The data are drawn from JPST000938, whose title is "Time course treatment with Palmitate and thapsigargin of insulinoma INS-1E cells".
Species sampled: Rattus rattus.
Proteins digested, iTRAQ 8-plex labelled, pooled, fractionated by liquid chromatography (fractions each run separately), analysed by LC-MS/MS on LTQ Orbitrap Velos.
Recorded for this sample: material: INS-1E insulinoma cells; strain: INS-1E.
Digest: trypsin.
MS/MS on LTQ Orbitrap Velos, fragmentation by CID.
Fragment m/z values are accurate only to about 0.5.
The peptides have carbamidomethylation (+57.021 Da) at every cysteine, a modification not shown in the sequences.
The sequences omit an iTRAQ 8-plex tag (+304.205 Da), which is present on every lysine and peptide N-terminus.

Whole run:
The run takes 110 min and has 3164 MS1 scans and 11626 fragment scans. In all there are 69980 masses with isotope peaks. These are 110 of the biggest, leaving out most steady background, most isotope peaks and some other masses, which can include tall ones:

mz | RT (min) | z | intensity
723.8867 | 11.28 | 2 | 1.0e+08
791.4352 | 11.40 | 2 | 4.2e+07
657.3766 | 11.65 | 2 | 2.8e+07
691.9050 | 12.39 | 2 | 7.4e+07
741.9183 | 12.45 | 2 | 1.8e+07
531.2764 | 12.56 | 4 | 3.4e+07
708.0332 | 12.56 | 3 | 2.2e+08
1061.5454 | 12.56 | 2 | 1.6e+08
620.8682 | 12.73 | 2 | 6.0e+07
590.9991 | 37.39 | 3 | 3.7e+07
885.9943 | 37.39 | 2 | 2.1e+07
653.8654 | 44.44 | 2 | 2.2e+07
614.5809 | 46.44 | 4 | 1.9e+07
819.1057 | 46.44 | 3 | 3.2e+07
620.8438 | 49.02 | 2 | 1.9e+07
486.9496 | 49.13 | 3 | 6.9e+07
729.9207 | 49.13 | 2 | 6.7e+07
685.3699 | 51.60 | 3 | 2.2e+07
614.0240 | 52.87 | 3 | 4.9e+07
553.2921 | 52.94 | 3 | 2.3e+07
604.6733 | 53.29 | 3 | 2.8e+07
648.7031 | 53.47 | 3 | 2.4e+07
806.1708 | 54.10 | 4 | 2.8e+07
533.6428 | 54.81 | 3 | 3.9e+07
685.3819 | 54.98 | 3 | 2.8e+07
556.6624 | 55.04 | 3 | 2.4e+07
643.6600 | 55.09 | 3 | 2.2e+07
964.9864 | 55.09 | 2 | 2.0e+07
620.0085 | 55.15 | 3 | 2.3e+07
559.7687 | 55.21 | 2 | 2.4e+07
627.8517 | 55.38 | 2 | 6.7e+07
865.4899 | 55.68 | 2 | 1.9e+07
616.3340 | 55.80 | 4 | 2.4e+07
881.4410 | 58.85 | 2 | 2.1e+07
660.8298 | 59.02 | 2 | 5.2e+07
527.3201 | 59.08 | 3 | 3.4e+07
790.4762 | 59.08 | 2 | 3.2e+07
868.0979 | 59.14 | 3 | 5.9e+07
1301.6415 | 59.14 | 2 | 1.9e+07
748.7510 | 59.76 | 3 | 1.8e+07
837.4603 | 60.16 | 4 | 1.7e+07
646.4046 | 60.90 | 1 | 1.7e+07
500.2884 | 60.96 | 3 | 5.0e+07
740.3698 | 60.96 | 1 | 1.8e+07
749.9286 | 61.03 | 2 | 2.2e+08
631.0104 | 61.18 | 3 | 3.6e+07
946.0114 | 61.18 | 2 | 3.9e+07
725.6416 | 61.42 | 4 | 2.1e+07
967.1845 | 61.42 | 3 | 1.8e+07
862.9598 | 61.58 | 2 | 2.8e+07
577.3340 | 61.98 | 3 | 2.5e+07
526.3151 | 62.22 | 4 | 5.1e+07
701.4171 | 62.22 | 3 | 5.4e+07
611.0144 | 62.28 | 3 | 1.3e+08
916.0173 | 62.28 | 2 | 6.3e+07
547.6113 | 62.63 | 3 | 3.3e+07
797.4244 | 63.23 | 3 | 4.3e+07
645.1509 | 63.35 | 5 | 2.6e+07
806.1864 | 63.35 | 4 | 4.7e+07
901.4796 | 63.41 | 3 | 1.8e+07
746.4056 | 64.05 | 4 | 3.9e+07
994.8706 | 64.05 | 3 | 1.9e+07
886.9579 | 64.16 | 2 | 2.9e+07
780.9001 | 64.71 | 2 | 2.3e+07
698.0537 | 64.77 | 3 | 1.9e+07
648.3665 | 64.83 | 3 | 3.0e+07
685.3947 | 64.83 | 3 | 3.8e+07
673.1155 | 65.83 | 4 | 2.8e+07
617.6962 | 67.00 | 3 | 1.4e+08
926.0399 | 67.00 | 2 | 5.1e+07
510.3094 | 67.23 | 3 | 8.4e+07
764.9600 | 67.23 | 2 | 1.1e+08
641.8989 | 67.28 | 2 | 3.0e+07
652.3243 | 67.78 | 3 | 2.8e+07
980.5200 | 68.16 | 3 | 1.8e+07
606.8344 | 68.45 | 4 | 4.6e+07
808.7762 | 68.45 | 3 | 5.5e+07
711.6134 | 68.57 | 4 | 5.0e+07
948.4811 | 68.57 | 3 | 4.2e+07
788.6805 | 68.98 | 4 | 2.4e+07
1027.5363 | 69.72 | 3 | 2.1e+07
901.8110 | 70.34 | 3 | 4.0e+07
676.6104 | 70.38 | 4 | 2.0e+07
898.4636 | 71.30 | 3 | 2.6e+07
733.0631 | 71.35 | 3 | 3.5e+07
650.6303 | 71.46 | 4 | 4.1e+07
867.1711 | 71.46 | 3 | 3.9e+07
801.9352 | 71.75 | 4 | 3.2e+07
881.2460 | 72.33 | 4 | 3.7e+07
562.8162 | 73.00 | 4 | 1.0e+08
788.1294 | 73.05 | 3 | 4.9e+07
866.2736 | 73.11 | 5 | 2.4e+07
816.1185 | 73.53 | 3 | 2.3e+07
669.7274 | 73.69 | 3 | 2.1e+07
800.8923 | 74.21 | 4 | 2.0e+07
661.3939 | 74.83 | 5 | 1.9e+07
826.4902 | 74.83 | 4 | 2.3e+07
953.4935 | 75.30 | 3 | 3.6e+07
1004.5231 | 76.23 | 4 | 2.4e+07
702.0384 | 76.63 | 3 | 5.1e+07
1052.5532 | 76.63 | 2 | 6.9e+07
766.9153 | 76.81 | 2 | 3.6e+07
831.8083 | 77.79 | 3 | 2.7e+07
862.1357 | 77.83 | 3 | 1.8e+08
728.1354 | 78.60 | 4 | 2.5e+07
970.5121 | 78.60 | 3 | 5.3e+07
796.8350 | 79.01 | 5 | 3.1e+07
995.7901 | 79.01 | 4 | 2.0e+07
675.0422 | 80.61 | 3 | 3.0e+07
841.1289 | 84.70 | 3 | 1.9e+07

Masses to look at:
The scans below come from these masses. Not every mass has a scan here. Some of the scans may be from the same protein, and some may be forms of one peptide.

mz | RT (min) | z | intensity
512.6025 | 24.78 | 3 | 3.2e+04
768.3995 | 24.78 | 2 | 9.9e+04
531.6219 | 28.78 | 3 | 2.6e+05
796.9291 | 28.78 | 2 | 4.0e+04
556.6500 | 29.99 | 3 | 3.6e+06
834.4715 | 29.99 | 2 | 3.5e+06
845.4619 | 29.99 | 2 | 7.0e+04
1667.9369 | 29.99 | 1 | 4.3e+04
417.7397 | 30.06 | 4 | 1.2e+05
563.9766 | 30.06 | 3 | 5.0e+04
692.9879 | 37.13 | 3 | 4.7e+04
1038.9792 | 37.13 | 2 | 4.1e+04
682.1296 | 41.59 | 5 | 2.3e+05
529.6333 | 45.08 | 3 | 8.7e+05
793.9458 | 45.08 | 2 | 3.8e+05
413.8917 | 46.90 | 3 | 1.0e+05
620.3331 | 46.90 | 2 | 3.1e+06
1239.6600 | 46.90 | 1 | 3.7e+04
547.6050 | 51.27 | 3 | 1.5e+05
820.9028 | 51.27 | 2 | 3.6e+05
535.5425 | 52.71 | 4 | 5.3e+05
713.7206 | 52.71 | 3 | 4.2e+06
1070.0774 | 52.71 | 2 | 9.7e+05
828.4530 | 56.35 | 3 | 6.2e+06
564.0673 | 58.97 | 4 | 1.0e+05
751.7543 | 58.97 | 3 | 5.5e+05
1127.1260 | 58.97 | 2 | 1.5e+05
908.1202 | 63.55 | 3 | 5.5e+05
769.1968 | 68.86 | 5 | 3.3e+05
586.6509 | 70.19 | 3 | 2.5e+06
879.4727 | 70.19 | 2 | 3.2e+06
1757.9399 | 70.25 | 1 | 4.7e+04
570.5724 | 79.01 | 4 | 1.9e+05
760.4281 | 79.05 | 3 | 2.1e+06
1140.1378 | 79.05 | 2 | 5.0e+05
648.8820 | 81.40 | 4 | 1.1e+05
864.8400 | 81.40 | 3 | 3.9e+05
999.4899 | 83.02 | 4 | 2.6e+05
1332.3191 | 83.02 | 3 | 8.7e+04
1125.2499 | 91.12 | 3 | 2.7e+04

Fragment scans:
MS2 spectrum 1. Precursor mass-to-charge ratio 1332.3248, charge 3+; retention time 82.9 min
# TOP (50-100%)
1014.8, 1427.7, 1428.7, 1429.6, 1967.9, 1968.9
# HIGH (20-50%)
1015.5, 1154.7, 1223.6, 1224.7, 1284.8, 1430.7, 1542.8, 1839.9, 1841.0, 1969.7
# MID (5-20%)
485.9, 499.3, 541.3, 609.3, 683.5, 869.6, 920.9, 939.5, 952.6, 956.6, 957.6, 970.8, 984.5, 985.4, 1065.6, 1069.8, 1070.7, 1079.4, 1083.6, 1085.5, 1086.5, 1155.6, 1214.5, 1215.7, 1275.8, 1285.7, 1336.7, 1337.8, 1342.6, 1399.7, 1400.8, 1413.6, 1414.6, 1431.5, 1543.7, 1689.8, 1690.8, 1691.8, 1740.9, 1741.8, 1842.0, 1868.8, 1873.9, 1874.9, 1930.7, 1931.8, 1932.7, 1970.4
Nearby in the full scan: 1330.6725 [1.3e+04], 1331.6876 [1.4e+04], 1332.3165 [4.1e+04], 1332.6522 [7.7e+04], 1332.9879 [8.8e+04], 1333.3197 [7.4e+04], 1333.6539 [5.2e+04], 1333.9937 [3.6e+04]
Rank 1: GHALGETLACLPSEVQPGPSFLSQEEW(diox)ESLFSR
Match confidence: very likely, 85%
Source protein: Fatty acid synthase (Fasn, P12785, Rattus norvegicus)
Marked peaks: b7++ at 485.9; b2 at 499.3; y5 at 609.3; b4 at 683.5; b6 at 869.6; y7-NH3 at 939.5; b7-H2O at 952.6; y7 at 956.6; b16++ at 984.5; y17++ at 1014.8; b8-H2O at 1065.6; b8 at 1083.6; y8 at 1085.5; b9 at 1154.7; b9 iso1 at 1155.6; y9 at 1214.5; y9 iso1 at 1215.7; y22++ at 1284.8; y10 at 1342.6; a11 at 1399.7; b11 at 1427.7; b11 iso1 at 1428.7; y11 at 1429.6; y11 iso1 at 1430.7; y12 at 1542.8; y12 iso1 at 1543.7; y13 at 1689.8; y13 iso1 at 1690.8; b14 at 1740.9; b14 iso1 at 1741.8; b15 at 1839.9; b15 iso1 at 1841.0; y15 at 1873.9; y15 iso1 at 1874.9; b16 at 1967.9; b16 iso1 at 1968.9

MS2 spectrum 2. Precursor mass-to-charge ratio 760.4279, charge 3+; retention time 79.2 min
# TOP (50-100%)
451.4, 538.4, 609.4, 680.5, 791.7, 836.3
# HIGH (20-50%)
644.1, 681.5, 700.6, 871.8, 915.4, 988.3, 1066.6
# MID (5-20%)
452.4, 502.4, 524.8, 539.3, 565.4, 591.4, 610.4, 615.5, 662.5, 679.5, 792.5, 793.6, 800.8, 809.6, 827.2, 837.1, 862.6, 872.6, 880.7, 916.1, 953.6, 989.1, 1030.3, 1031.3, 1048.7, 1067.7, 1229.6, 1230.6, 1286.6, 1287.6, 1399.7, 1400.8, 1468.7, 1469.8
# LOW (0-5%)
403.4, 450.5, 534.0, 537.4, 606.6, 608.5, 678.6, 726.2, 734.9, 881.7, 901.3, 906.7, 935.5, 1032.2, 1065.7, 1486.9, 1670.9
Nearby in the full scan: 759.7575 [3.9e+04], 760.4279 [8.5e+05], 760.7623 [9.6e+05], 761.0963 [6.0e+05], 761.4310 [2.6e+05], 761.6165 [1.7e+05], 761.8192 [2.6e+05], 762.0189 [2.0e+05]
Rank 1: FLDEGSLYGLSIAASK
Match confidence: near certain, 99%
Source protein: U3 small nucleolar RNA-associated protein 18 homolog (Utp18, A0A8I5ZPJ9, Rattus norvegicus)
Marked peaks: y1 at 451.4; a2 at 537.4; y2 at 538.4; y2 iso1 at 539.3; b2 at 565.4; y3-H2O at 591.4; b8-H2O++ at 606.6; y3 at 609.4; y3 iso1 at 610.4; b8++ at 615.5; b9++ at 644.1; b3-H2O or y4-H2O at 662.5; y4 or b3 at 680.5; b10++ at 700.6; b11-H2O++ at 734.9; b12-H2O++ or y13-H2O++ at 791.7; y5 at 793.6; b4 at 809.6; b13-H2O++ at 827.2; b13++ at 836.3; b14++ at 871.8; y6 at 880.7; y6 iso1 at 881.7; b15++ at 915.4; b6-H2O at 935.5; b6 at 953.6; b7-H2O at 1048.7; b7 at 1066.6; b7 iso1 at 1067.7; b8 at 1229.6; b8 iso1 at 1230.6; b9 at 1286.6; b9 iso1 at 1287.6; b10 at 1399.7; b10 iso1 at 1400.8; b11-H2O at 1468.7; b11-H2O iso1 at 1469.8; b11 at 1486.9; b13 at 1670.9

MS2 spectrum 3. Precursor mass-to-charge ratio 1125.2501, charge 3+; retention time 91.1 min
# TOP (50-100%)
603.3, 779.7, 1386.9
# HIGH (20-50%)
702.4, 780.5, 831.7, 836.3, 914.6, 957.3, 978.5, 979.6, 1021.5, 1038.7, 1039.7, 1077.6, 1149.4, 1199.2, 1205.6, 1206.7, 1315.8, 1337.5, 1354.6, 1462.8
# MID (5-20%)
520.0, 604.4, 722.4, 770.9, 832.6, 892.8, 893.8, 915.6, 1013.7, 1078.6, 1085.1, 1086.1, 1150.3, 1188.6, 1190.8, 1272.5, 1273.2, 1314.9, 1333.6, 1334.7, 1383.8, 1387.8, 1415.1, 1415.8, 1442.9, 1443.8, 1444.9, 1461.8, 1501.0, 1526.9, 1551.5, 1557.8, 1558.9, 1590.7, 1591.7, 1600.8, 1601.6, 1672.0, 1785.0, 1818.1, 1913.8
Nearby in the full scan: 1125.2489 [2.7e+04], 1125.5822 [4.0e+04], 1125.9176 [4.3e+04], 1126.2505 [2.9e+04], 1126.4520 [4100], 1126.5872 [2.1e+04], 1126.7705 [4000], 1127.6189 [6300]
Rank 1: TRTFLDYIQDLLEQQQVM(ox)EVGGNTVR
Match confidence: near certain, 99%
Source protein: General transcription factor 3C polypeptide 1 (Gtf3c1, Q63505, Rattus norvegicus)
Marked peaks: b6++ at 520.0; y6 at 603.3; y6 iso1 at 604.4; y7 at 702.4; y13-H2O++ or b9++ at 722.4; b10++ at 779.7; b12++ at 892.8; b13++ at 957.3; y9 at 978.5; y9 iso1 at 979.6; b6 at 1038.7; b6 iso1 at 1039.7; y10 at 1077.6; y10 iso1 at 1078.6; b15++ at 1085.1; b16++ at 1149.4; y11-NH3 at 1188.6; y11 at 1205.6; y11 iso1 at 1206.7; b18++ at 1272.5; b8 at 1314.9; y12-H2O at 1315.8; y12 at 1333.6; y12 iso1 at 1334.7; b21++ at 1415.1; b9 at 1442.9; y13 at 1461.8; b10 at 1557.8; y14 at 1590.7

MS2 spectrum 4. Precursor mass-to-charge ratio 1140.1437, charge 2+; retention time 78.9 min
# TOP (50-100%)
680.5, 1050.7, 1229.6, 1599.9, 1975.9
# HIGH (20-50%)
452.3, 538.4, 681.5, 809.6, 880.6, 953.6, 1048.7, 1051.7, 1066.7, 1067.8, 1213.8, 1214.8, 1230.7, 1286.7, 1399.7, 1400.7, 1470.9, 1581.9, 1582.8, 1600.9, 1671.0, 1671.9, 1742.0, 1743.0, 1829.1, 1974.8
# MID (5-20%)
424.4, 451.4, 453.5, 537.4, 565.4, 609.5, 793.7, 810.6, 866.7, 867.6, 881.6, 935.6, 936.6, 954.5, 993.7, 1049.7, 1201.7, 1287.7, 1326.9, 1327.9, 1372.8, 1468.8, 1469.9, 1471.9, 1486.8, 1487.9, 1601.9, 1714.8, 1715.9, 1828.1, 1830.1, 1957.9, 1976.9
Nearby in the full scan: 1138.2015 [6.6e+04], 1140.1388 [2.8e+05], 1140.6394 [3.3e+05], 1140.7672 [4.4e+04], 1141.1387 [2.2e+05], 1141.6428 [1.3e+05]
The same neutral mass as scan 2, at another charge and at about the same time. The peaks in common include scan 2's b10, b11, b13, y1, y2, y3, y5 and y6.
Rank 1: FLDEGSLYGLSIAASK
Match confidence: near certain, 99%
Source protein: U3 small nucleolar RNA-associated protein 18 homolog (Utp18, A0A8I5ZPJ9, Rattus norvegicus)
Marked peaks: a1 at 424.4; y1 at 451.4; b1 at 452.3; b1 iso1 at 453.5; a2 at 537.4; y2 at 538.4; b2 at 565.4; y3 at 609.5; y4 or b3 at 680.5; y5 at 793.7; b4 at 809.6; b4 iso1 at 810.6; b5 at 866.7; b5 iso1 at 867.6; y6 at 880.6; y6 iso1 at 881.6; b6-H2O at 935.6; b6-H2O iso1 at 936.6; b6 at 953.6; b6 iso1 at 954.5; y7 at 993.7; b7-H2O at 1048.7; b7-H2O iso1 at 1049.7; y8 at 1050.7; y8 iso1 at 1051.7; b7 at 1066.7; b7 iso1 at 1067.8; a8 at 1201.7; y9 at 1213.8; y9 iso1 at 1214.8; b8 at 1229.6; b8 iso1 at 1230.7; b9 at 1286.7; b9 iso1 at 1287.7; y10 at 1326.9; y10 iso1 at 1327.9; b10 at 1399.7; b10 iso1 at 1400.7; b11-H2O at 1468.8; b11-H2O iso1 at 1469.9; y12 at 1470.9; y12 iso1 at 1471.9; b11 at 1486.8; b11 iso1 at 1487.9; y13 at 1599.9; y13 iso1 at 1600.9; b13 at 1671.0; b13 iso1 at 1671.9; y14 at 1714.8; b14 at 1742.0; b14 iso1 at 1743.0; y15 at 1828.1; b15 at 1829.1; b15 iso1 at 1830.1

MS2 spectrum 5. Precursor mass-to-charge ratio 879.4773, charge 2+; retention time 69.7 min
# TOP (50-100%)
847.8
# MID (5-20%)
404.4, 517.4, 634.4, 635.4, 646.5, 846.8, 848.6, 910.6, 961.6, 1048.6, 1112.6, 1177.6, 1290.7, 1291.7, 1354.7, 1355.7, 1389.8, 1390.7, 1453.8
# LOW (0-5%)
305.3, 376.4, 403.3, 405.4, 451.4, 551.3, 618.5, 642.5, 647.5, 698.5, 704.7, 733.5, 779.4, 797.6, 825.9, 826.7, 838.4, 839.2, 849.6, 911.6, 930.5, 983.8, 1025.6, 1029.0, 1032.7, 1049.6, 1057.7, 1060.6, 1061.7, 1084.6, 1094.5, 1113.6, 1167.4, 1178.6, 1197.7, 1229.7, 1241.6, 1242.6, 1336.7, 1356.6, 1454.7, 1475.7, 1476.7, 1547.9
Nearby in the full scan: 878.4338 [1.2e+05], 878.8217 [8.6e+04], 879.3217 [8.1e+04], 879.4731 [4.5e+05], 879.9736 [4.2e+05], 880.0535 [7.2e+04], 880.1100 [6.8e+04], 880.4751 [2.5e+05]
Rank 1: VLESDLVM(ox)NVYR
Match confidence: very likely, 90%
Source protein: Fatty acid synthase (Fasn, P12785, Rattus norvegicus)
Marked peaks: a1 at 376.4; b1 at 404.4; b1 iso1 at 405.4; b2 at 517.4; y4 at 551.3; b3 at 646.5; b3 iso1 at 647.5; b4 at 733.5; y7 at 910.6; y7 iso1 at 911.6; b6 at 961.6; b7 at 1060.6; b7 iso1 at 1061.7; y9 at 1112.6; y9 iso1 at 1113.6; y10 at 1241.6; y10 iso1 at 1242.6; y11 at 1354.7; y11 iso1 at 1355.7

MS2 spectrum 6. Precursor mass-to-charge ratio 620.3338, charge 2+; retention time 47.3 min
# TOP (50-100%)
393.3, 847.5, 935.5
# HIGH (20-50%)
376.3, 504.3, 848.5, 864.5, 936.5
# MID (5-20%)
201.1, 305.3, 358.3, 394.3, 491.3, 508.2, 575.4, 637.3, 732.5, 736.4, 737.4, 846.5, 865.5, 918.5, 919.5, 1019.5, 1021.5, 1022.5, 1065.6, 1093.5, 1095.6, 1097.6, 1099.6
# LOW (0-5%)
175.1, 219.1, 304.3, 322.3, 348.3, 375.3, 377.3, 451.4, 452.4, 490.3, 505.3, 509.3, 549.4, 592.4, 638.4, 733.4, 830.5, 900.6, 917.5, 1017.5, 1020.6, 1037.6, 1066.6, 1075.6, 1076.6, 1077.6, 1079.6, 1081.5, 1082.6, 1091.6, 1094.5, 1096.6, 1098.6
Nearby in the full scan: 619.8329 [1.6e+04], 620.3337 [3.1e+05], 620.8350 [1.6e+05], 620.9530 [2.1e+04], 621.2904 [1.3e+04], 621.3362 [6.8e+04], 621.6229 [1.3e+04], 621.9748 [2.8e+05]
Rank 1: AQVEDAFR
Match confidence: near certain, 99%
Source protein: Fatty acid synthase (Fasn, P12785, Rattus norvegicus)
Marked peaks: y1 at 175.1; y2-H2O at 304.3; y2 at 322.3; a1 at 348.3; y3-H2O at 375.3; b1 at 376.3; b1 iso1 at 377.3; y3 at 393.3; y3 iso1 at 394.3; y4-H2O at 490.3; y4-NH3 at 491.3; b2 at 504.3; b2 iso1 at 505.3; y4 at 508.2; y4 iso1 at 509.3; a3 at 575.4; y5 at 637.3; y5 iso1 at 638.4; b4 at 732.5; b4 iso1 at 733.4; y6 at 736.4; y6 iso1 at 737.4; b5-NH3 at 830.5; y7-H2O at 846.5; b5 at 847.5; b5 iso1 at 848.5; y7 at 864.5; y7 iso1 at 865.5; b6 at 918.5; b6 iso1 at 919.5; a7 at 1037.6; b7 at 1065.6; b7 iso1 at 1066.6

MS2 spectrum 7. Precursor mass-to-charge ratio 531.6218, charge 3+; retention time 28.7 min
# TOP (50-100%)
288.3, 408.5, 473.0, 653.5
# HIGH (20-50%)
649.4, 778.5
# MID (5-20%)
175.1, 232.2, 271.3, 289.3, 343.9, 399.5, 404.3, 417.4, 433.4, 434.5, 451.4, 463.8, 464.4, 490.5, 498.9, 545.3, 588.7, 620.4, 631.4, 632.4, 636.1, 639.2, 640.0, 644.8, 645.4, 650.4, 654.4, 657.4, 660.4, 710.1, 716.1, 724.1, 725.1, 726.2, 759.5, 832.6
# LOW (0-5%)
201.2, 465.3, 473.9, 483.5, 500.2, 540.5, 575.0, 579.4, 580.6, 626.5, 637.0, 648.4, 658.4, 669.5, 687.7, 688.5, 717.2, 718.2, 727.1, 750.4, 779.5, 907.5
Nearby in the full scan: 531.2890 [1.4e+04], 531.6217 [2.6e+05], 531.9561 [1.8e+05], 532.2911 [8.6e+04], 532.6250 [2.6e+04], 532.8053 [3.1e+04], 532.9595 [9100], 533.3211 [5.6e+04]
Rank 1: QTDEERLELR
Match confidence: near certain, 99%
Source protein: Phosphatase and actin regulator 1 (Phactr1, P62024, Rattus norvegicus)
Marked peaks: y1 at 175.1; y2-NH3 at 271.3; y2 at 288.3; y5++ at 343.9; y6-H2O++ at 399.5; y6++ at 408.5; y3 at 417.4; b1 at 433.4; b1 iso1 at 434.5; y7++ at 473.0; b7++ at 588.7; b3-H2O at 631.4; b3-NH3 at 632.4; b3 at 649.4; b3 iso1 at 650.4; b8++ at 653.5; b9++ at 710.1; b4 at 778.5; b4 iso1 at 779.5; b5 at 907.5

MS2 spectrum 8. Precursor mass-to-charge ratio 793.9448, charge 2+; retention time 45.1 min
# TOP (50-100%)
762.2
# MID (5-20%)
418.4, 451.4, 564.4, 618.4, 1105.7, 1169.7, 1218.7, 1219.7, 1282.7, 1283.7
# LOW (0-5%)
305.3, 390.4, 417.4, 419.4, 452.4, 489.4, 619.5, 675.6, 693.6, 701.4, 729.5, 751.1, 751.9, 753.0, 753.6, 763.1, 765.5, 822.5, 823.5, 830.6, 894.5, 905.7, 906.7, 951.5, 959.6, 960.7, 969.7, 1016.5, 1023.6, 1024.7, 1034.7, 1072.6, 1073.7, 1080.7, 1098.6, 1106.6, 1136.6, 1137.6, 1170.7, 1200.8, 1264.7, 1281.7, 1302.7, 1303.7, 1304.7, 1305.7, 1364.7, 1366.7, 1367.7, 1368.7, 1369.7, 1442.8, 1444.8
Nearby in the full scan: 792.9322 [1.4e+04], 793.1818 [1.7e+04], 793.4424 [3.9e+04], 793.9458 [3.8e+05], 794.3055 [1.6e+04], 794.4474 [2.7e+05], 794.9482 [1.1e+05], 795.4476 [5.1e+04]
Rank 1: LAEM(ox)EEIK
Match confidence: near certain, 99%
Source protein: Early endosome antigen 1 (Eea1, A0A8I6AIN6, Rattus norvegicus)
Marked peaks: b1 at 418.4; b1 iso1 at 419.4; y1 at 451.4; y1 iso1 at 452.4; b2 at 489.4; y2 at 564.4; b3 at 618.4; b3 iso1 at 619.5; y3 at 693.6; b4 at 765.5; y4 at 822.5; y4 iso1 at 823.5; b5 at 894.5; y5 at 969.7; b6 at 1023.6; b6 iso1 at 1024.7; y6 at 1098.6; b7 at 1136.6; b7 iso1 at 1137.6; y7 at 1169.7; y7 iso1 at 1170.7

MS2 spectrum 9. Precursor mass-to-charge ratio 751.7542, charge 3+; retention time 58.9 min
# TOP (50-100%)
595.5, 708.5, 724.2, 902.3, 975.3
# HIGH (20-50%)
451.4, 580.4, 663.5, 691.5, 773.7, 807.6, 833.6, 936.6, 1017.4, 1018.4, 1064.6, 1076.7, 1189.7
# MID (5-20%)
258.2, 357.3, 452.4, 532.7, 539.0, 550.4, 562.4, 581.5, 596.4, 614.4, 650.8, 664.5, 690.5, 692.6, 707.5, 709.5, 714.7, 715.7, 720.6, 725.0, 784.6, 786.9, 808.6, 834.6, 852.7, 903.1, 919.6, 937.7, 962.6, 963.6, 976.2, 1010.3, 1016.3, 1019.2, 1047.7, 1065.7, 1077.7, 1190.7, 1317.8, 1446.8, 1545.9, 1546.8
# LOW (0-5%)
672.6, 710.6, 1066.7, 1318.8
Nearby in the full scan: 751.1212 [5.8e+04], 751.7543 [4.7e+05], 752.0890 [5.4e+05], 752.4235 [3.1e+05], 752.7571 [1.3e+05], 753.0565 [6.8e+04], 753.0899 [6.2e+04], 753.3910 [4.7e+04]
Rank 1: SSAIGIENIQEVQEK
Match confidence: near certain, 99%
Source protein: Rap1 GTPase-activating protein (Rap1gap, A0A8I5ZN32, Rattus norvegicus)
Marked peaks: y1 at 451.4; y1 iso1 at 452.4; b8++ at 539.0; b3 at 550.4; y2-H2O at 562.4; y2 at 580.4; y2 iso1 at 581.5; b9++ at 595.5; b4 at 663.5; b4 iso1 at 664.5; y3-H2O at 690.5; y3-NH3 at 691.5; y3-NH3 iso1 at 692.6; y3 at 708.5; y3 iso1 at 709.5; b5 at 720.6; b11++ at 724.2; b12++ at 773.7; y4 at 807.6; y4 iso1 at 808.6; b6 at 833.6; b6 iso1 at 834.6; y12++ at 852.7; b14++ at 902.3; y5-NH3 at 919.6; y5 at 936.6; y5 iso1 at 937.7; b7 at 962.6; b7 iso1 at 963.6; y6-NH3 at 1047.7; y6 at 1064.6; y6 iso1 at 1065.7; b8 at 1076.7; b8 iso1 at 1077.7; b9 at 1189.7; b9 iso1 at 1190.7; b10 at 1317.8; b10 iso1 at 1318.8; b11 at 1446.8; b12 at 1545.9; b12 iso1 at 1546.8

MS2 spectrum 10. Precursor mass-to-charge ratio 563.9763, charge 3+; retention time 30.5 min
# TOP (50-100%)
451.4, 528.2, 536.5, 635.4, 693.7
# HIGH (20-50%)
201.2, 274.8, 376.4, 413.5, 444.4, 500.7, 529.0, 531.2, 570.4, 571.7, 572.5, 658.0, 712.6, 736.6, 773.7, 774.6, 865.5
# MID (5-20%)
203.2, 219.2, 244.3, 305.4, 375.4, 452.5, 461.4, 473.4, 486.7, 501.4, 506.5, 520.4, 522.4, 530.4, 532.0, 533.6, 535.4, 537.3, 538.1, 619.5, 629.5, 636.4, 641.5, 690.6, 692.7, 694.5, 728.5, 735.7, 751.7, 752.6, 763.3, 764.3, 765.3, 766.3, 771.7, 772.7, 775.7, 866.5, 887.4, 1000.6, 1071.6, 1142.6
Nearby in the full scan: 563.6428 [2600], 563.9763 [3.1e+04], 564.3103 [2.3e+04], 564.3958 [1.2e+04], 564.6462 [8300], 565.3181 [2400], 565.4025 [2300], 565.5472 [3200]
Rank 1: AGSDTELAAPK plus a sodium ion in place of a proton (+21.982 Da), site not determined
Match confidence: very likely, 90%
Source protein: Fatty acid synthase (Fasn, P12785, Rattus norvegicus)
Marked peaks: y2++ at 274.8; b1 at 376.4; b6++ at 444.4; y1 at 451.4; y1 iso1 at 452.5; b7++ at 500.7; b3 at 520.4; y7++ at 528.2; y2-H2O at 530.4; b8++ at 536.5; y3 at 619.5; y9++ at 629.5; b4 at 635.4; b4 iso1 at 636.4; y10++ at 658.0; y4 at 690.6; b5 at 736.6; b6 at 887.4; b7 at 1000.6; b8 at 1071.6; b9 at 1142.6

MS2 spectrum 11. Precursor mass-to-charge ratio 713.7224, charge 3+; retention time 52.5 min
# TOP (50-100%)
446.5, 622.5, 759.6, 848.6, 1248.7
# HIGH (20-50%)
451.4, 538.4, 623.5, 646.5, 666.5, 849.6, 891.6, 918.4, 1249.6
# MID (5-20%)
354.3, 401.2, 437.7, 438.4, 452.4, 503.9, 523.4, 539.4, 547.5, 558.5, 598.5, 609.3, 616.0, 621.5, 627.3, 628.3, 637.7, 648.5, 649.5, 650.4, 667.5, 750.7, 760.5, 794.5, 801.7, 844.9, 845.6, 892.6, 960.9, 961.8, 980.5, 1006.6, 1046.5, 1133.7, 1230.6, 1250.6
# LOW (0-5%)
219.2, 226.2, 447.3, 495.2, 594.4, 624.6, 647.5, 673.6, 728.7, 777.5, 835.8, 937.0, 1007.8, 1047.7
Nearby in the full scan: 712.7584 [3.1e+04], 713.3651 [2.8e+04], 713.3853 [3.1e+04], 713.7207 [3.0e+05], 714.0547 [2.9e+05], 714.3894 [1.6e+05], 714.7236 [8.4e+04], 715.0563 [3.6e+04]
Rank 1: FAVPEPTSDPQQSK
Match confidence: near certain, 99%
Source protein: WD repeat domain 36 (Wdr36, F1MA04, Rattus norvegicus)
Marked peaks: y5++ at 446.5; y1 at 451.4; y6++ at 503.9; b2 at 523.4; y2 at 538.4; y2 iso1 at 539.4; y7++ at 547.5; b8-H2O++ at 558.5; a3 at 594.4; b9-H2O++ at 616.0; b3 at 622.5; b3 iso1 at 623.5; y9++ at 646.5; y3-H2O at 648.5; y3-NH3 at 649.5; y3-NH3 iso1 at 650.4; y3 at 666.5; y3 iso1 at 667.5; b10++ at 673.6; y11-H2O++ at 750.7; y11++ at 759.6; y4-NH3 at 777.5; y4 at 794.5; b12++ at 801.7; b13++ or y13++ at 844.9; b5 at 848.6; b5 iso1 at 849.6; y5 at 891.6; y5 iso1 at 892.6; y6 at 1006.6; b7 at 1046.5; b7 iso1 at 1047.7; b8 at 1133.7; b9 at 1248.7; b9 iso1 at 1249.6

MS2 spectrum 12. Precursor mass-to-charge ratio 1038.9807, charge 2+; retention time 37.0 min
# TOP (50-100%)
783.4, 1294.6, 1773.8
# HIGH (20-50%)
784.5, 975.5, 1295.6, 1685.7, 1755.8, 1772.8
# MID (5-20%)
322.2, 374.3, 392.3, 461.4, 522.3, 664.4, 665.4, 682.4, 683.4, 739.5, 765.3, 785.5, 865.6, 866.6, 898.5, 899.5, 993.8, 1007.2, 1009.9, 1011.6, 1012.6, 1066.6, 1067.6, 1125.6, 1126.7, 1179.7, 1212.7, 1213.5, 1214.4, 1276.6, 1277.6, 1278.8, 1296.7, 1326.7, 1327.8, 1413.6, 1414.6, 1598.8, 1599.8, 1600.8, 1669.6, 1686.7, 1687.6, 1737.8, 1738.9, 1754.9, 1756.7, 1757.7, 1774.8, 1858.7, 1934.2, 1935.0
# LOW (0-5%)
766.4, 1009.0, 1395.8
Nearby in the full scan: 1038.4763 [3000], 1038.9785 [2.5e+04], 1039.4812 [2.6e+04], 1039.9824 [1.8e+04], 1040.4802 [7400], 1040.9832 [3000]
Rank 1: SSGQSNSNLDTCAEFR
Match confidence: near certain, 99%
Source protein: Integrin beta-1-binding protein 1 (Itgb1bp1, A0A8I6GLU4, Rattus norvegicus)
Marked peaks: y2 at 322.2; b1 at 392.3; b2-H2O at 461.4; y4 at 522.3; b4 at 664.4; y5 at 682.4; y5 iso1 at 683.4; y6-H2O at 765.3; y6 at 783.4; y6 iso1 at 784.5; b6 at 865.6; b6 iso1 at 866.6; y7 at 898.5; y7 iso1 at 899.5; y8 at 1011.6; b8 at 1066.6; b8 iso1 at 1067.6; y9 at 1125.6; b9 at 1179.7; y10 at 1212.7; y10 iso1 at 1213.5; b10-H2O at 1276.6; b10-NH3 at 1277.6; b10-NH3 iso1 at 1278.8; b10 at 1294.6; b10 iso1 at 1295.6; y11 at 1326.7; y11 iso1 at 1327.8; b11 at 1395.8; y12 at 1413.6; y12 iso1 at 1414.6; y14 at 1598.8; y14 iso1 at 1599.8; y15 at 1685.7; y15 iso1 at 1686.7; b14-H2O at 1737.8; b14 at 1755.8; b14 iso1 at 1756.7

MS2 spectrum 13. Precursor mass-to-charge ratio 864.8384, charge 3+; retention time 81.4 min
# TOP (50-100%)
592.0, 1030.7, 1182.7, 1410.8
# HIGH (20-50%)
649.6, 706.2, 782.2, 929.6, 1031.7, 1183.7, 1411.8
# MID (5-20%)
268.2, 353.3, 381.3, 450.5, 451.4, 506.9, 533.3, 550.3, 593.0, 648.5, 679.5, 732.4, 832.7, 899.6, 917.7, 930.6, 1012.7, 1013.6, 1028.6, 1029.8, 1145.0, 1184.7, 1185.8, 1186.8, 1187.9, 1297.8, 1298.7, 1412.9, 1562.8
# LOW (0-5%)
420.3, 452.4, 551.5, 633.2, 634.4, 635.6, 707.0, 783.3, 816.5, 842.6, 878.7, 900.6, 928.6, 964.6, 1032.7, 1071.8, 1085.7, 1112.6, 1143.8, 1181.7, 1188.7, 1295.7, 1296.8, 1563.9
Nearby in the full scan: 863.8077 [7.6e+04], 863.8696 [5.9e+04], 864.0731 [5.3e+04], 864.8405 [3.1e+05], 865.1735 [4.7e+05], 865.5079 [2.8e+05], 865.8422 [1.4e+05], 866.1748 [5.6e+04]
Rank 1: DIPSVTIPGLIPGVSYEVK
Match confidence: near certain, 99%
Source protein: protein-tyrosine-phosphatase (Ptprj, A0A0G2JXZ9, Rattus norvegicus)
Marked peaks: b1 at 420.3; y1 at 451.4; y1 iso1 at 452.4; b2 at 533.3; y2 at 550.3; y2 iso1 at 551.5; y8++ at 592.0; y9++ at 648.5; b10++ at 649.6; y3 at 679.5; b11++ at 706.2; y12++ at 782.2; b5 at 816.5; b14++ at 832.7; y4 at 842.6; b6-H2O at 899.6; b6-H2O iso1 at 900.6; b6 at 917.7; y5 at 929.6; y5 iso1 at 930.6; y6 at 1028.6; b7 or y17++ at 1030.7; b18++ at 1071.8; y7 at 1085.7; y8 at 1182.7; y8 iso1 at 1183.7; y9 at 1295.7; b10 at 1297.8; b10 iso1 at 1298.7; b11 at 1410.8; b11 iso1 at 1411.8

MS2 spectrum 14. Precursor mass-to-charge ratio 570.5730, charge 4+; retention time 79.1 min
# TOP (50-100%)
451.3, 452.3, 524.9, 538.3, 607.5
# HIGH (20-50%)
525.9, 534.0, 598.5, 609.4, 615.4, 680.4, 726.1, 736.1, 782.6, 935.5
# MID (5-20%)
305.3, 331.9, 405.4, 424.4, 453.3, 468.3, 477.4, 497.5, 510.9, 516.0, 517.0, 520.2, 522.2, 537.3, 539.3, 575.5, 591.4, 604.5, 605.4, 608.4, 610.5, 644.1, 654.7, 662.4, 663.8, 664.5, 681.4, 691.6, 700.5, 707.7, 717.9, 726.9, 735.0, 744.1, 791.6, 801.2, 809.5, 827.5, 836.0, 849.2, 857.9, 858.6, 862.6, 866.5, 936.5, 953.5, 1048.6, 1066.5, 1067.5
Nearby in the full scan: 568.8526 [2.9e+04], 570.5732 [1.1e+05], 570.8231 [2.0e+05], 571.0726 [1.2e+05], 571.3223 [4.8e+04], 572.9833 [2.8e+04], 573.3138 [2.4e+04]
The same neutral mass as scan 2, in a different charge state and at about the same time. The peaks in common include scan 2's b7, b8++, b9++, b10++, b13++, y1, y2 and y3.
Rank 1: FLDEGSLYGLSIAASK
Match confidence: near certain, 99%
Source protein: U3 small nucleolar RNA-associated protein 18 homolog (Utp18, A0A8I5ZPJ9, Rattus norvegicus)
Marked peaks: y3++ at 305.3; a1 at 424.4; y1 at 451.3; y7++ at 497.5; y8-H2O++ at 517.0; a2 at 537.3; y2 at 538.3; y2 iso1 at 539.3; y3-H2O at 591.4; y9-H2O++ at 598.5; y9++ at 607.5; y3 at 609.4; y3 iso1 at 610.5; b8++ at 615.4; b9++ at 644.1; y4-H2O or b3-H2O at 662.4; y10++ at 663.8; y4 or b3 at 680.4; b10-H2O++ at 691.6; b10++ at 700.5; y11++ at 707.7; b11-H2O++ at 735.0; y12++ at 736.1; b11++ at 744.1; b4 at 809.5; b13++ at 836.0; y14++ at 857.9; b5 at 866.5; b6-H2O at 935.5; b6-H2O iso1 at 936.5; b6 at 953.5; b7-H2O at 1048.6; b7 at 1066.5; b7 iso1 at 1067.5

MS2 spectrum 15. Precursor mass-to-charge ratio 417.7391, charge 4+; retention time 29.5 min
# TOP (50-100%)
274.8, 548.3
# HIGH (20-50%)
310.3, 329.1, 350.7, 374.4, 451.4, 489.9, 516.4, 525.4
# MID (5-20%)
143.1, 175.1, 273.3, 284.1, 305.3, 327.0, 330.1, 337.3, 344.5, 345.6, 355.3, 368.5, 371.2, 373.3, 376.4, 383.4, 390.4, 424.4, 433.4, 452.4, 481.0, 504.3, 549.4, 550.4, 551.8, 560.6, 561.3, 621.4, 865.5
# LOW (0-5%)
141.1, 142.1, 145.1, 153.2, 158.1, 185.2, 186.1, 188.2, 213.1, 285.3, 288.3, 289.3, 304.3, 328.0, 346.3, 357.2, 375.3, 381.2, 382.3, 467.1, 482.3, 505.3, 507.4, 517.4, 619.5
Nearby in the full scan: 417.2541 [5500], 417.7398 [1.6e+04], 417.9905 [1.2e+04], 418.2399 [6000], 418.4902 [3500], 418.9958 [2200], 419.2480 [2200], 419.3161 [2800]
Compared with scan 10, the neutral mass is about 21.98 Da lighter. Recurring here: that scan's b1, y1, y2++ and y3. Moved by the same mass, divided by the ion's charge: that scan's b6 to 865.5, b7++ to 489.9, b8++ to 525.4.
Rank 1: AGSDTELAAPK
Match confidence: near certain, 99%
Source protein: Fatty acid synthase (Fasn, P12785, Rattus norvegicus)
Marked peaks: y2++ at 274.8; y3++ at 310.3; b1 at 376.4; b2 or b6++ at 433.4; y1 at 451.4; y1 iso1 at 452.4; y6++ at 467.1; b7-H2O++ at 481.0; b7++ at 489.9; b8-H2O++ at 516.4; b8++ at 525.4; y2 at 548.3; y2 iso1 at 549.4; b9-H2O++ at 551.8; y3 at 619.5; b6 at 865.5

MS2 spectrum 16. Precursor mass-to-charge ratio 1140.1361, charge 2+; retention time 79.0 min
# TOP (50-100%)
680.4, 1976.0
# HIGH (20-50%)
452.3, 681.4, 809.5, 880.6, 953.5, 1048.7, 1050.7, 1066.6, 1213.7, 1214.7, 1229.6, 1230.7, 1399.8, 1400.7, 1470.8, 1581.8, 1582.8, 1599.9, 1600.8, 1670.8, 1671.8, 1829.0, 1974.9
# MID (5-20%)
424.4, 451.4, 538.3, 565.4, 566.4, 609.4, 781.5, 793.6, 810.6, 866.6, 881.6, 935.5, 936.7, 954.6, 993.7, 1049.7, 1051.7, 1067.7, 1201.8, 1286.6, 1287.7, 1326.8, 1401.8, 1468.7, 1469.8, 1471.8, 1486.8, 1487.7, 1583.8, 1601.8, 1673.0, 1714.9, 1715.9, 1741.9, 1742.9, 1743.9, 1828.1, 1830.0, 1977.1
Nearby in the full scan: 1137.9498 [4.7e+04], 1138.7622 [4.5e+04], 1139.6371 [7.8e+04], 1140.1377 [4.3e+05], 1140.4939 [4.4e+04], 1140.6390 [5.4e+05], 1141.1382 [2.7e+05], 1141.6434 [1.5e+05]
The same neutral mass as scan 2, in a different charge state and at about the same time. Shared peaks include that scan's b10, b11, b13, y1, y2, y3, y5 and y6.
Rank 1: FLDEGSLYGLSIAASK
Match confidence: near certain, 99%
Source protein: U3 small nucleolar RNA-associated protein 18 homolog (Utp18, A0A8I5ZPJ9, Rattus norvegicus)
Marked peaks: a1 at 424.4; y1 at 451.4; b1 at 452.3; y2 at 538.3; b2 at 565.4; b2 iso1 at 566.4; y3 at 609.4; y4 or b3 at 680.4; a4 at 781.5; y5 at 793.6; b4 at 809.5; b4 iso1 at 810.6; b5 at 866.6; y6 at 880.6; y6 iso1 at 881.6; b6-H2O at 935.5; b6 at 953.5; b6 iso1 at 954.6; y7 at 993.7; b7-H2O at 1048.7; b7-H2O iso1 at 1049.7; y8 at 1050.7; y8 iso1 at 1051.7; b7 at 1066.6; b7 iso1 at 1067.7; a8 at 1201.8; y9 at 1213.7; y9 iso1 at 1214.7; b8 at 1229.6; b8 iso1 at 1230.7; b9 at 1286.6; b9 iso1 at 1287.7; y10 at 1326.8; b10 at 1399.8; b10 iso1 at 1400.7; b11-H2O at 1468.7; b11-H2O iso1 at 1469.8; y12 at 1470.8; y12 iso1 at 1471.8; b11 at 1486.8; b11 iso1 at 1487.7; b12-H2O at 1581.8; b12-H2O iso1 at 1582.8; y13 at 1599.9; y13 iso1 at 1600.8; b13 at 1670.8; b13 iso1 at 1671.8; y14 at 1714.9; b14 at 1741.9; y15 at 1828.1; b15 at 1829.0; b15 iso1 at 1830.0

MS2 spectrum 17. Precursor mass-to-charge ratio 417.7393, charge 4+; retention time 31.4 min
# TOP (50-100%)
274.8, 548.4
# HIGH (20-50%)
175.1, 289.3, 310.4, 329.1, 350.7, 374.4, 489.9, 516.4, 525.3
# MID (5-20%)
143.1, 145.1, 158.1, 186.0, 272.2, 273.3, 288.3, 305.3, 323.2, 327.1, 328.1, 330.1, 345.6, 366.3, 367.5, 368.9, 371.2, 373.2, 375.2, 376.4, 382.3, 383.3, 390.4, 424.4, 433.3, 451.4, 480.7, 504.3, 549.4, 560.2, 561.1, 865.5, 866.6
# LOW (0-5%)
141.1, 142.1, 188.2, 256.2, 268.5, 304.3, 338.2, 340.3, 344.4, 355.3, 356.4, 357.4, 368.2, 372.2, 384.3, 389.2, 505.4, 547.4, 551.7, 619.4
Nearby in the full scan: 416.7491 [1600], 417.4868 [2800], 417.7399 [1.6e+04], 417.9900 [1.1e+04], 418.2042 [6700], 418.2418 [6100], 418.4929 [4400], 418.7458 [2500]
Same precursor as scan 15, but 2 min later. Recurring here: that scan's b6, b7++, b8++, y1, y2, y2++, y3 and y3++.
Rank 1: AGSDTELAAPK
Match confidence: near certain, 99%
Source protein: Fatty acid synthase (Fasn, P12785, Rattus norvegicus)
Marked peaks: y2++ at 274.8; y3++ at 310.4; b5++ at 368.9; b1 at 376.4; b6-H2O++ at 424.4; b2 or b6++ at 433.3; y1 at 451.4; b7++ at 489.9; b8-H2O++ at 516.4; b8++ at 525.3; y2 at 548.4; y2 iso1 at 549.4; b9++ at 561.1; y3 at 619.4; b6 at 865.5; b6 iso1 at 866.6

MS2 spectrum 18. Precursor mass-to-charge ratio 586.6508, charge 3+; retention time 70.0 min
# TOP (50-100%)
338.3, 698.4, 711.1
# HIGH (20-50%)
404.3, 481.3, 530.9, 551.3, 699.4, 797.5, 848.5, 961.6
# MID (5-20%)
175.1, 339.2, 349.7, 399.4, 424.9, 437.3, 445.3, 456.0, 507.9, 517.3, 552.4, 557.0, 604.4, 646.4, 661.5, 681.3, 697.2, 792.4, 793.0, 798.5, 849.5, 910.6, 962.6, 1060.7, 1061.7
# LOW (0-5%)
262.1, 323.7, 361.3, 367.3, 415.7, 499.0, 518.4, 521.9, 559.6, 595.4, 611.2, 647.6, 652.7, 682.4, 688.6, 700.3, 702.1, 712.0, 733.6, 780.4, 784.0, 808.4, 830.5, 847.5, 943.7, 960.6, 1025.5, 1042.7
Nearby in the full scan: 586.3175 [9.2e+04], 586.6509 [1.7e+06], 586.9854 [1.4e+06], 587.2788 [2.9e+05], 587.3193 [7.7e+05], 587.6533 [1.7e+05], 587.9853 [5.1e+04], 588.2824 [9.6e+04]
Same neutral mass as scan 5, in a different charge state and at about the same time. Recurring here: that scan's b1, b2, b3, b4, b6, b7, y4 and y7.
Rank 1: VLESDLVM(ox)NVYR
Match confidence: near certain, 99%
Source protein: Fatty acid synthase (Fasn, P12785, Rattus norvegicus)
Marked peaks: y1 at 175.1; y2 at 338.3; y5++ at 349.7; y6++ at 399.4; b1 at 404.3; b5++ at 424.9; y3 at 437.3; y7++ at 456.0; b6++ at 481.3; b2 at 517.3; b2 iso1 at 518.4; b7++ at 530.9; y4 at 551.3; y4 iso1 at 552.4; y9++ at 557.0; b8++ at 604.4; b3 at 646.4; b3 iso1 at 647.6; b9++ at 661.5; y5-NH3 at 681.3; y5-NH3 iso1 at 682.4; y5 at 698.4; y5 iso1 at 699.4; b10++ at 711.1; b4 at 733.6; y6-NH3 at 780.4; b11++ at 792.4; y6 at 797.5; y6 iso1 at 798.5; b5-H2O at 830.5; b5 at 848.5; b5 iso1 at 849.5; y7 at 910.6; b6 at 961.6; b6 iso1 at 962.6; y8 at 1025.5; b7-H2O at 1042.7; b7 at 1060.7; b7 iso1 at 1061.7

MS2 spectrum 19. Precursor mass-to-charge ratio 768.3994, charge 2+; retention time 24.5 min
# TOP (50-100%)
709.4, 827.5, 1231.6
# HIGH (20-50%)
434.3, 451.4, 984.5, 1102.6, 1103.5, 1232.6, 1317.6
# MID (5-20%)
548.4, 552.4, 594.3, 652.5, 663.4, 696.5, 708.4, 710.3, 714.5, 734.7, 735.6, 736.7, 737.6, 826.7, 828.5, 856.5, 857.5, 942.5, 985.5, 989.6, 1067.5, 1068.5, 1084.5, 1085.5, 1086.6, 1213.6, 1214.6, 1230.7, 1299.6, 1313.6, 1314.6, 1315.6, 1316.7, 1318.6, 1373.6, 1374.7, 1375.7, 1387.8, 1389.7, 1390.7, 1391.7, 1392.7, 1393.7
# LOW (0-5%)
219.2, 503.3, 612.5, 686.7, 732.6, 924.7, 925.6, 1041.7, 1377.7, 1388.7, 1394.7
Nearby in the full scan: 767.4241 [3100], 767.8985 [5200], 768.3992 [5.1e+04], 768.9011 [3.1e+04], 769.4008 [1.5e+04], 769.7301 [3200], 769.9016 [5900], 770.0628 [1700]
Rank 1: ECDFQTK
Match confidence: near certain, 99%
Source protein: Myeloid differentiation primary response protein MyD88 (Myd88, Q6Y1S1, Rattus norvegicus)
Marked peaks: b1 at 434.3; y1 at 451.4; y2 at 552.4; b2 at 594.3; y3-NH3 at 663.4; b3 at 709.4; b3 iso1 at 710.3; y4 at 827.5; y4 iso1 at 828.5; b4 at 856.5; b4 iso1 at 857.5; y5-H2O at 924.7; y5 at 942.5; b5 at 984.5; b5 iso1 at 985.5; b6-H2O at 1067.5; y6-H2O at 1084.5; b6 at 1085.5; b6 iso1 at 1086.6; y6 at 1102.6; y6 iso1 at 1103.5

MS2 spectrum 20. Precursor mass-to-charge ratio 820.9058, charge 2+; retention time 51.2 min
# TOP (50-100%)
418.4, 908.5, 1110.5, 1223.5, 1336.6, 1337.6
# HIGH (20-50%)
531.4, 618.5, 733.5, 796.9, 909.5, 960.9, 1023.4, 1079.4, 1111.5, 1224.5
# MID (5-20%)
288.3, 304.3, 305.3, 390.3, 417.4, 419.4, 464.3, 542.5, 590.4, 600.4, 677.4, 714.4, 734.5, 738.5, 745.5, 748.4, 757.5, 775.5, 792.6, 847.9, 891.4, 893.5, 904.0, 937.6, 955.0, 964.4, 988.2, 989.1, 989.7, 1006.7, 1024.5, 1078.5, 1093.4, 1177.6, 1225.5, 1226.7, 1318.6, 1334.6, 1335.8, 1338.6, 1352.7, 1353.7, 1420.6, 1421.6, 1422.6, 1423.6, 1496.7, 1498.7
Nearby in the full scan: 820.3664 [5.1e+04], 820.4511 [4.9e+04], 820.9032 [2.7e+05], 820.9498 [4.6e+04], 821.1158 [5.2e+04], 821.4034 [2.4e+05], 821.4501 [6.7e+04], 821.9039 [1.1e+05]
Rank 1: LLSDCANVCER
Match confidence: near certain, 99%
Source protein: Beta-crystallin A2 (Cryba2, F7ET28, Rattus norvegicus)
Marked peaks: y2 at 304.3; a1 at 390.3; b1 at 418.4; b1 iso1 at 419.4; y3 at 464.3; b2 at 531.4; a3 at 590.4; b3-H2O at 600.4; b3 at 618.5; y5 at 677.4; b4 at 733.5; b4 iso1 at 734.5; y6 at 748.4; y7-NH3 at 891.4; b5 at 893.5; y7 at 908.5; y7 iso1 at 909.5; b6 at 964.4; y8 at 1023.4; y8 iso1 at 1024.5; b7 at 1078.5; y9-NH3 at 1093.4; y9 at 1110.5; y9 iso1 at 1111.5; b8 at 1177.6; y10 at 1223.5; y10 iso1 at 1224.5

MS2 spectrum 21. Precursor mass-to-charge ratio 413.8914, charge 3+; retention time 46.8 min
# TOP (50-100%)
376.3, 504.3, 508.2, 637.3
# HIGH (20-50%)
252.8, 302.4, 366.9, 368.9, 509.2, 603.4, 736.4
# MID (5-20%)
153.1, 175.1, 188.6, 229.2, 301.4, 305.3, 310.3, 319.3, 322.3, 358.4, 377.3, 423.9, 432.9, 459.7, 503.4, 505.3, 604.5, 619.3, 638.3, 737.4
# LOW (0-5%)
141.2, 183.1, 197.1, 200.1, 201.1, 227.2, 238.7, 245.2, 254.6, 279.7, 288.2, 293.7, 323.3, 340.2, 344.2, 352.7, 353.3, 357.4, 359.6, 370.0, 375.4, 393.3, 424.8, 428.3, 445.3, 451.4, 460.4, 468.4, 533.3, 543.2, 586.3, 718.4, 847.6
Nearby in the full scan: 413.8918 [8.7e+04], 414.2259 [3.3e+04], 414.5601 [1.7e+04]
The same neutral mass as scan 6, at another charge and at about the same time. The peaks in common include that scan's b2, b5, y1, y2, y3, y4, y5 and y6.
Rank 1: AQVEDAFR
Match confidence: near certain, 99%
Source protein: Fatty acid synthase (Fasn, P12785, Rattus norvegicus)
Marked peaks: y1 at 175.1; b2++ at 252.8; b3++ at 302.4; y5++ at 319.3; y2 at 322.3; b4++ at 366.9; y6++ at 368.9; b1 at 376.3; b1 iso1 at 377.3; y3 at 393.3; y7++ at 432.9; b6++ at 459.7; b2 at 504.3; b2 iso1 at 505.3; y4 at 508.2; y4 iso1 at 509.2; b7++ at 533.3; b3-NH3 at 586.3; b3 at 603.4; b3 iso1 at 604.5; y5-H2O at 619.3; y5 at 637.3; y5 iso1 at 638.3; y6-H2O at 718.4; y6 at 736.4; y6 iso1 at 737.4; b5 at 847.6

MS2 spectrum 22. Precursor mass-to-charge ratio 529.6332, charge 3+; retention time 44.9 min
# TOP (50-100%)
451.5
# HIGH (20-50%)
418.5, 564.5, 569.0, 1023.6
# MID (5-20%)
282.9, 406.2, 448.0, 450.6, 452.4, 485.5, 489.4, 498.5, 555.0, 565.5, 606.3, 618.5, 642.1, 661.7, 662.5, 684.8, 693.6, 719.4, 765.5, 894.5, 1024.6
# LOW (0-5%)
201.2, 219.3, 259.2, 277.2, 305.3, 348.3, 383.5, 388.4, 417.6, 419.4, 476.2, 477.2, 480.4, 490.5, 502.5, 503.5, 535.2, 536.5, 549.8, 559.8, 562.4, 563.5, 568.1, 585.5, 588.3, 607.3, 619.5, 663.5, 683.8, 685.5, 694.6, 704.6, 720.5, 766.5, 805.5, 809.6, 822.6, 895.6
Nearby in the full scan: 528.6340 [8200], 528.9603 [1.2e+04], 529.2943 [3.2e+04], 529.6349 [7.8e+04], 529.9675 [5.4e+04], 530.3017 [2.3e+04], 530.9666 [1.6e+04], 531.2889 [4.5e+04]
Same neutral mass as scan 8, in a different charge state and at about the same time. Shared peaks include scan 8's b3, b4, b5, b6, y1, y2, y3 and y4.
Rank 1: LAEM(ox)EEIK
Match confidence: near certain, 99%
Source protein: Early endosome antigen 1 (Eea1, A0A8I6AIN6, Rattus norvegicus)
Marked peaks: b1 at 418.5; b1 iso1 at 419.4; b5++ at 448.0; y1 at 451.5; y1 iso1 at 452.4; y5++ at 485.5; b2 at 489.4; b2 iso1 at 490.5; y2 at 564.5; y2 iso1 at 565.5; b7++ at 569.0; y7++ at 585.5; b3 at 618.5; b3 iso1 at 619.5; y3 at 693.6; y3 iso1 at 694.6; b4 at 765.5; b4 iso1 at 766.5; y4 at 822.6; b5 at 894.5; b5 iso1 at 895.6; b6 at 1023.6; b6 iso1 at 1024.6

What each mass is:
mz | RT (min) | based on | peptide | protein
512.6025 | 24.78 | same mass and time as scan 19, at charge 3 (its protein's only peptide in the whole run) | ECDFQTK | Myd88 (rests on one peptide)
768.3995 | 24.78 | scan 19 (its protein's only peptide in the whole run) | ECDFQTK | Myd88 (rests on one peptide)
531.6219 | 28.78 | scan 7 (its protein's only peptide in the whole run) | QTDEERLELR | Phactr1 (rests on one peptide)
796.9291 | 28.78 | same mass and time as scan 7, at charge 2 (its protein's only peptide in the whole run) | QTDEERLELR | Phactr1 (rests on one peptide)
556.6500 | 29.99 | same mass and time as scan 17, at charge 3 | AGSDTELAAPK | Fasn
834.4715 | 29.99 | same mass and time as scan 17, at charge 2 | AGSDTELAAPK | Fasn
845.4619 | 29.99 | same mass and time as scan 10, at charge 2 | AGSDTELAAPK with a sodium ion in place of a proton (+21.982 Da); the site is not settled | Fasn
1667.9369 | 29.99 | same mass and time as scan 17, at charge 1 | AGSDTELAAPK | Fasn
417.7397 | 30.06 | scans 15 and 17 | AGSDTELAAPK | Fasn
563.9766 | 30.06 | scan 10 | AGSDTELAAPK with a sodium ion in place of a proton (+21.982 Da) (unlocalised) | Fasn
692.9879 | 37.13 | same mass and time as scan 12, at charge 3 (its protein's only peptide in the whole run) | SSGQSNSNLDTCAEFR | Itgb1bp1 (rests on one peptide)
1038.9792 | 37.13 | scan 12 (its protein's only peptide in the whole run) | SSGQSNSNLDTCAEFR | Itgb1bp1 (rests on one peptide)
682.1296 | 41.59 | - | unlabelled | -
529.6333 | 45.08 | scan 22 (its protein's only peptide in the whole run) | LAEM(ox)EEIK | Eea1 (rests on one peptide)
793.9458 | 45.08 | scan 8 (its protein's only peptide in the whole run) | LAEM(ox)EEIK | Eea1 (rests on one peptide)
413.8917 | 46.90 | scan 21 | AQVEDAFR | Fasn
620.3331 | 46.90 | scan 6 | AQVEDAFR | Fasn
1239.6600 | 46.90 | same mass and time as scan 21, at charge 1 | AQVEDAFR | Fasn
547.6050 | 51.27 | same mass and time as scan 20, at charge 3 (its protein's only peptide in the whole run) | LLSDCANVCER | Cryba2 (rests on one peptide)
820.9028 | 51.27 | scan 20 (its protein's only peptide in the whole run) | LLSDCANVCER | Cryba2 (rests on one peptide)
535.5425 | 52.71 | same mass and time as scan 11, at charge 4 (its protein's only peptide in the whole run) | FAVPEPTSDPQQSK | Wdr36 (rests on one peptide)
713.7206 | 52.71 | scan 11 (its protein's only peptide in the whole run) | FAVPEPTSDPQQSK | Wdr36 (rests on one peptide)
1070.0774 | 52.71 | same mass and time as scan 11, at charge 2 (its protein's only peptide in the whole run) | FAVPEPTSDPQQSK | Wdr36 (rests on one peptide)
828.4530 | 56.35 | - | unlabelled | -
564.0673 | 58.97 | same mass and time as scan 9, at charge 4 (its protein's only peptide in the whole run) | SSAIGIENIQEVQEK | Rap1gap (rests on one peptide)
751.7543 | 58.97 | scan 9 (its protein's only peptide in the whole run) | SSAIGIENIQEVQEK | Rap1gap (rests on one peptide)
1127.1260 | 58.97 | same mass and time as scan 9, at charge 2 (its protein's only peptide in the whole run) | SSAIGIENIQEVQEK | Rap1gap (rests on one peptide)
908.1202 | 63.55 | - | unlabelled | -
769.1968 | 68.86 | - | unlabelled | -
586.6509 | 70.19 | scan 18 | VLESDLVM(ox)NVYR | Fasn
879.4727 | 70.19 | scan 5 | VLESDLVM(ox)NVYR | Fasn
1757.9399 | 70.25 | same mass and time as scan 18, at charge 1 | VLESDLVM(ox)NVYR | Fasn
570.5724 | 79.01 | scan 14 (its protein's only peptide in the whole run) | FLDEGSLYGLSIAASK | Utp18 (rests on one peptide)
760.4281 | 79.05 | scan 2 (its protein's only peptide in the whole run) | FLDEGSLYGLSIAASK | Utp18 (rests on one peptide)
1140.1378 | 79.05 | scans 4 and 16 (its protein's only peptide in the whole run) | FLDEGSLYGLSIAASK | Utp18 (rests on one peptide)
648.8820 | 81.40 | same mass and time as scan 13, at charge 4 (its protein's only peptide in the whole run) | DIPSVTIPGLIPGVSYEVK | Ptprj (rests on one peptide)
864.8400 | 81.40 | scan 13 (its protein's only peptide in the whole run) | DIPSVTIPGLIPGVSYEVK | Ptprj (rests on one peptide)
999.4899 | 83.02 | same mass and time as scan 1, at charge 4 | GHALGETLACLPSEVQPGPSFLSQEEW(diox)ESLFSR | Fasn
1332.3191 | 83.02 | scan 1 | GHALGETLACLPSEVQPGPSFLSQEEW(diox)ESLFSR | Fasn
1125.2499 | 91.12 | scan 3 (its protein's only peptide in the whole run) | TRTFLDYIQDLLEQQQVM(ox)EVGGNTVR | Gtf3c1 (rests on one peptide)

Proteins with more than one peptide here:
- Scans 1, 5, 6, 10, 15, 17, 18 and 21: 4 peptides of Fatty acid synthase (Fasn, P12785, Rattus norvegicus). These scans cover residues 1345-1377, 1489-1500, 1828-1835 and 2189-2199 of its 2505 residues.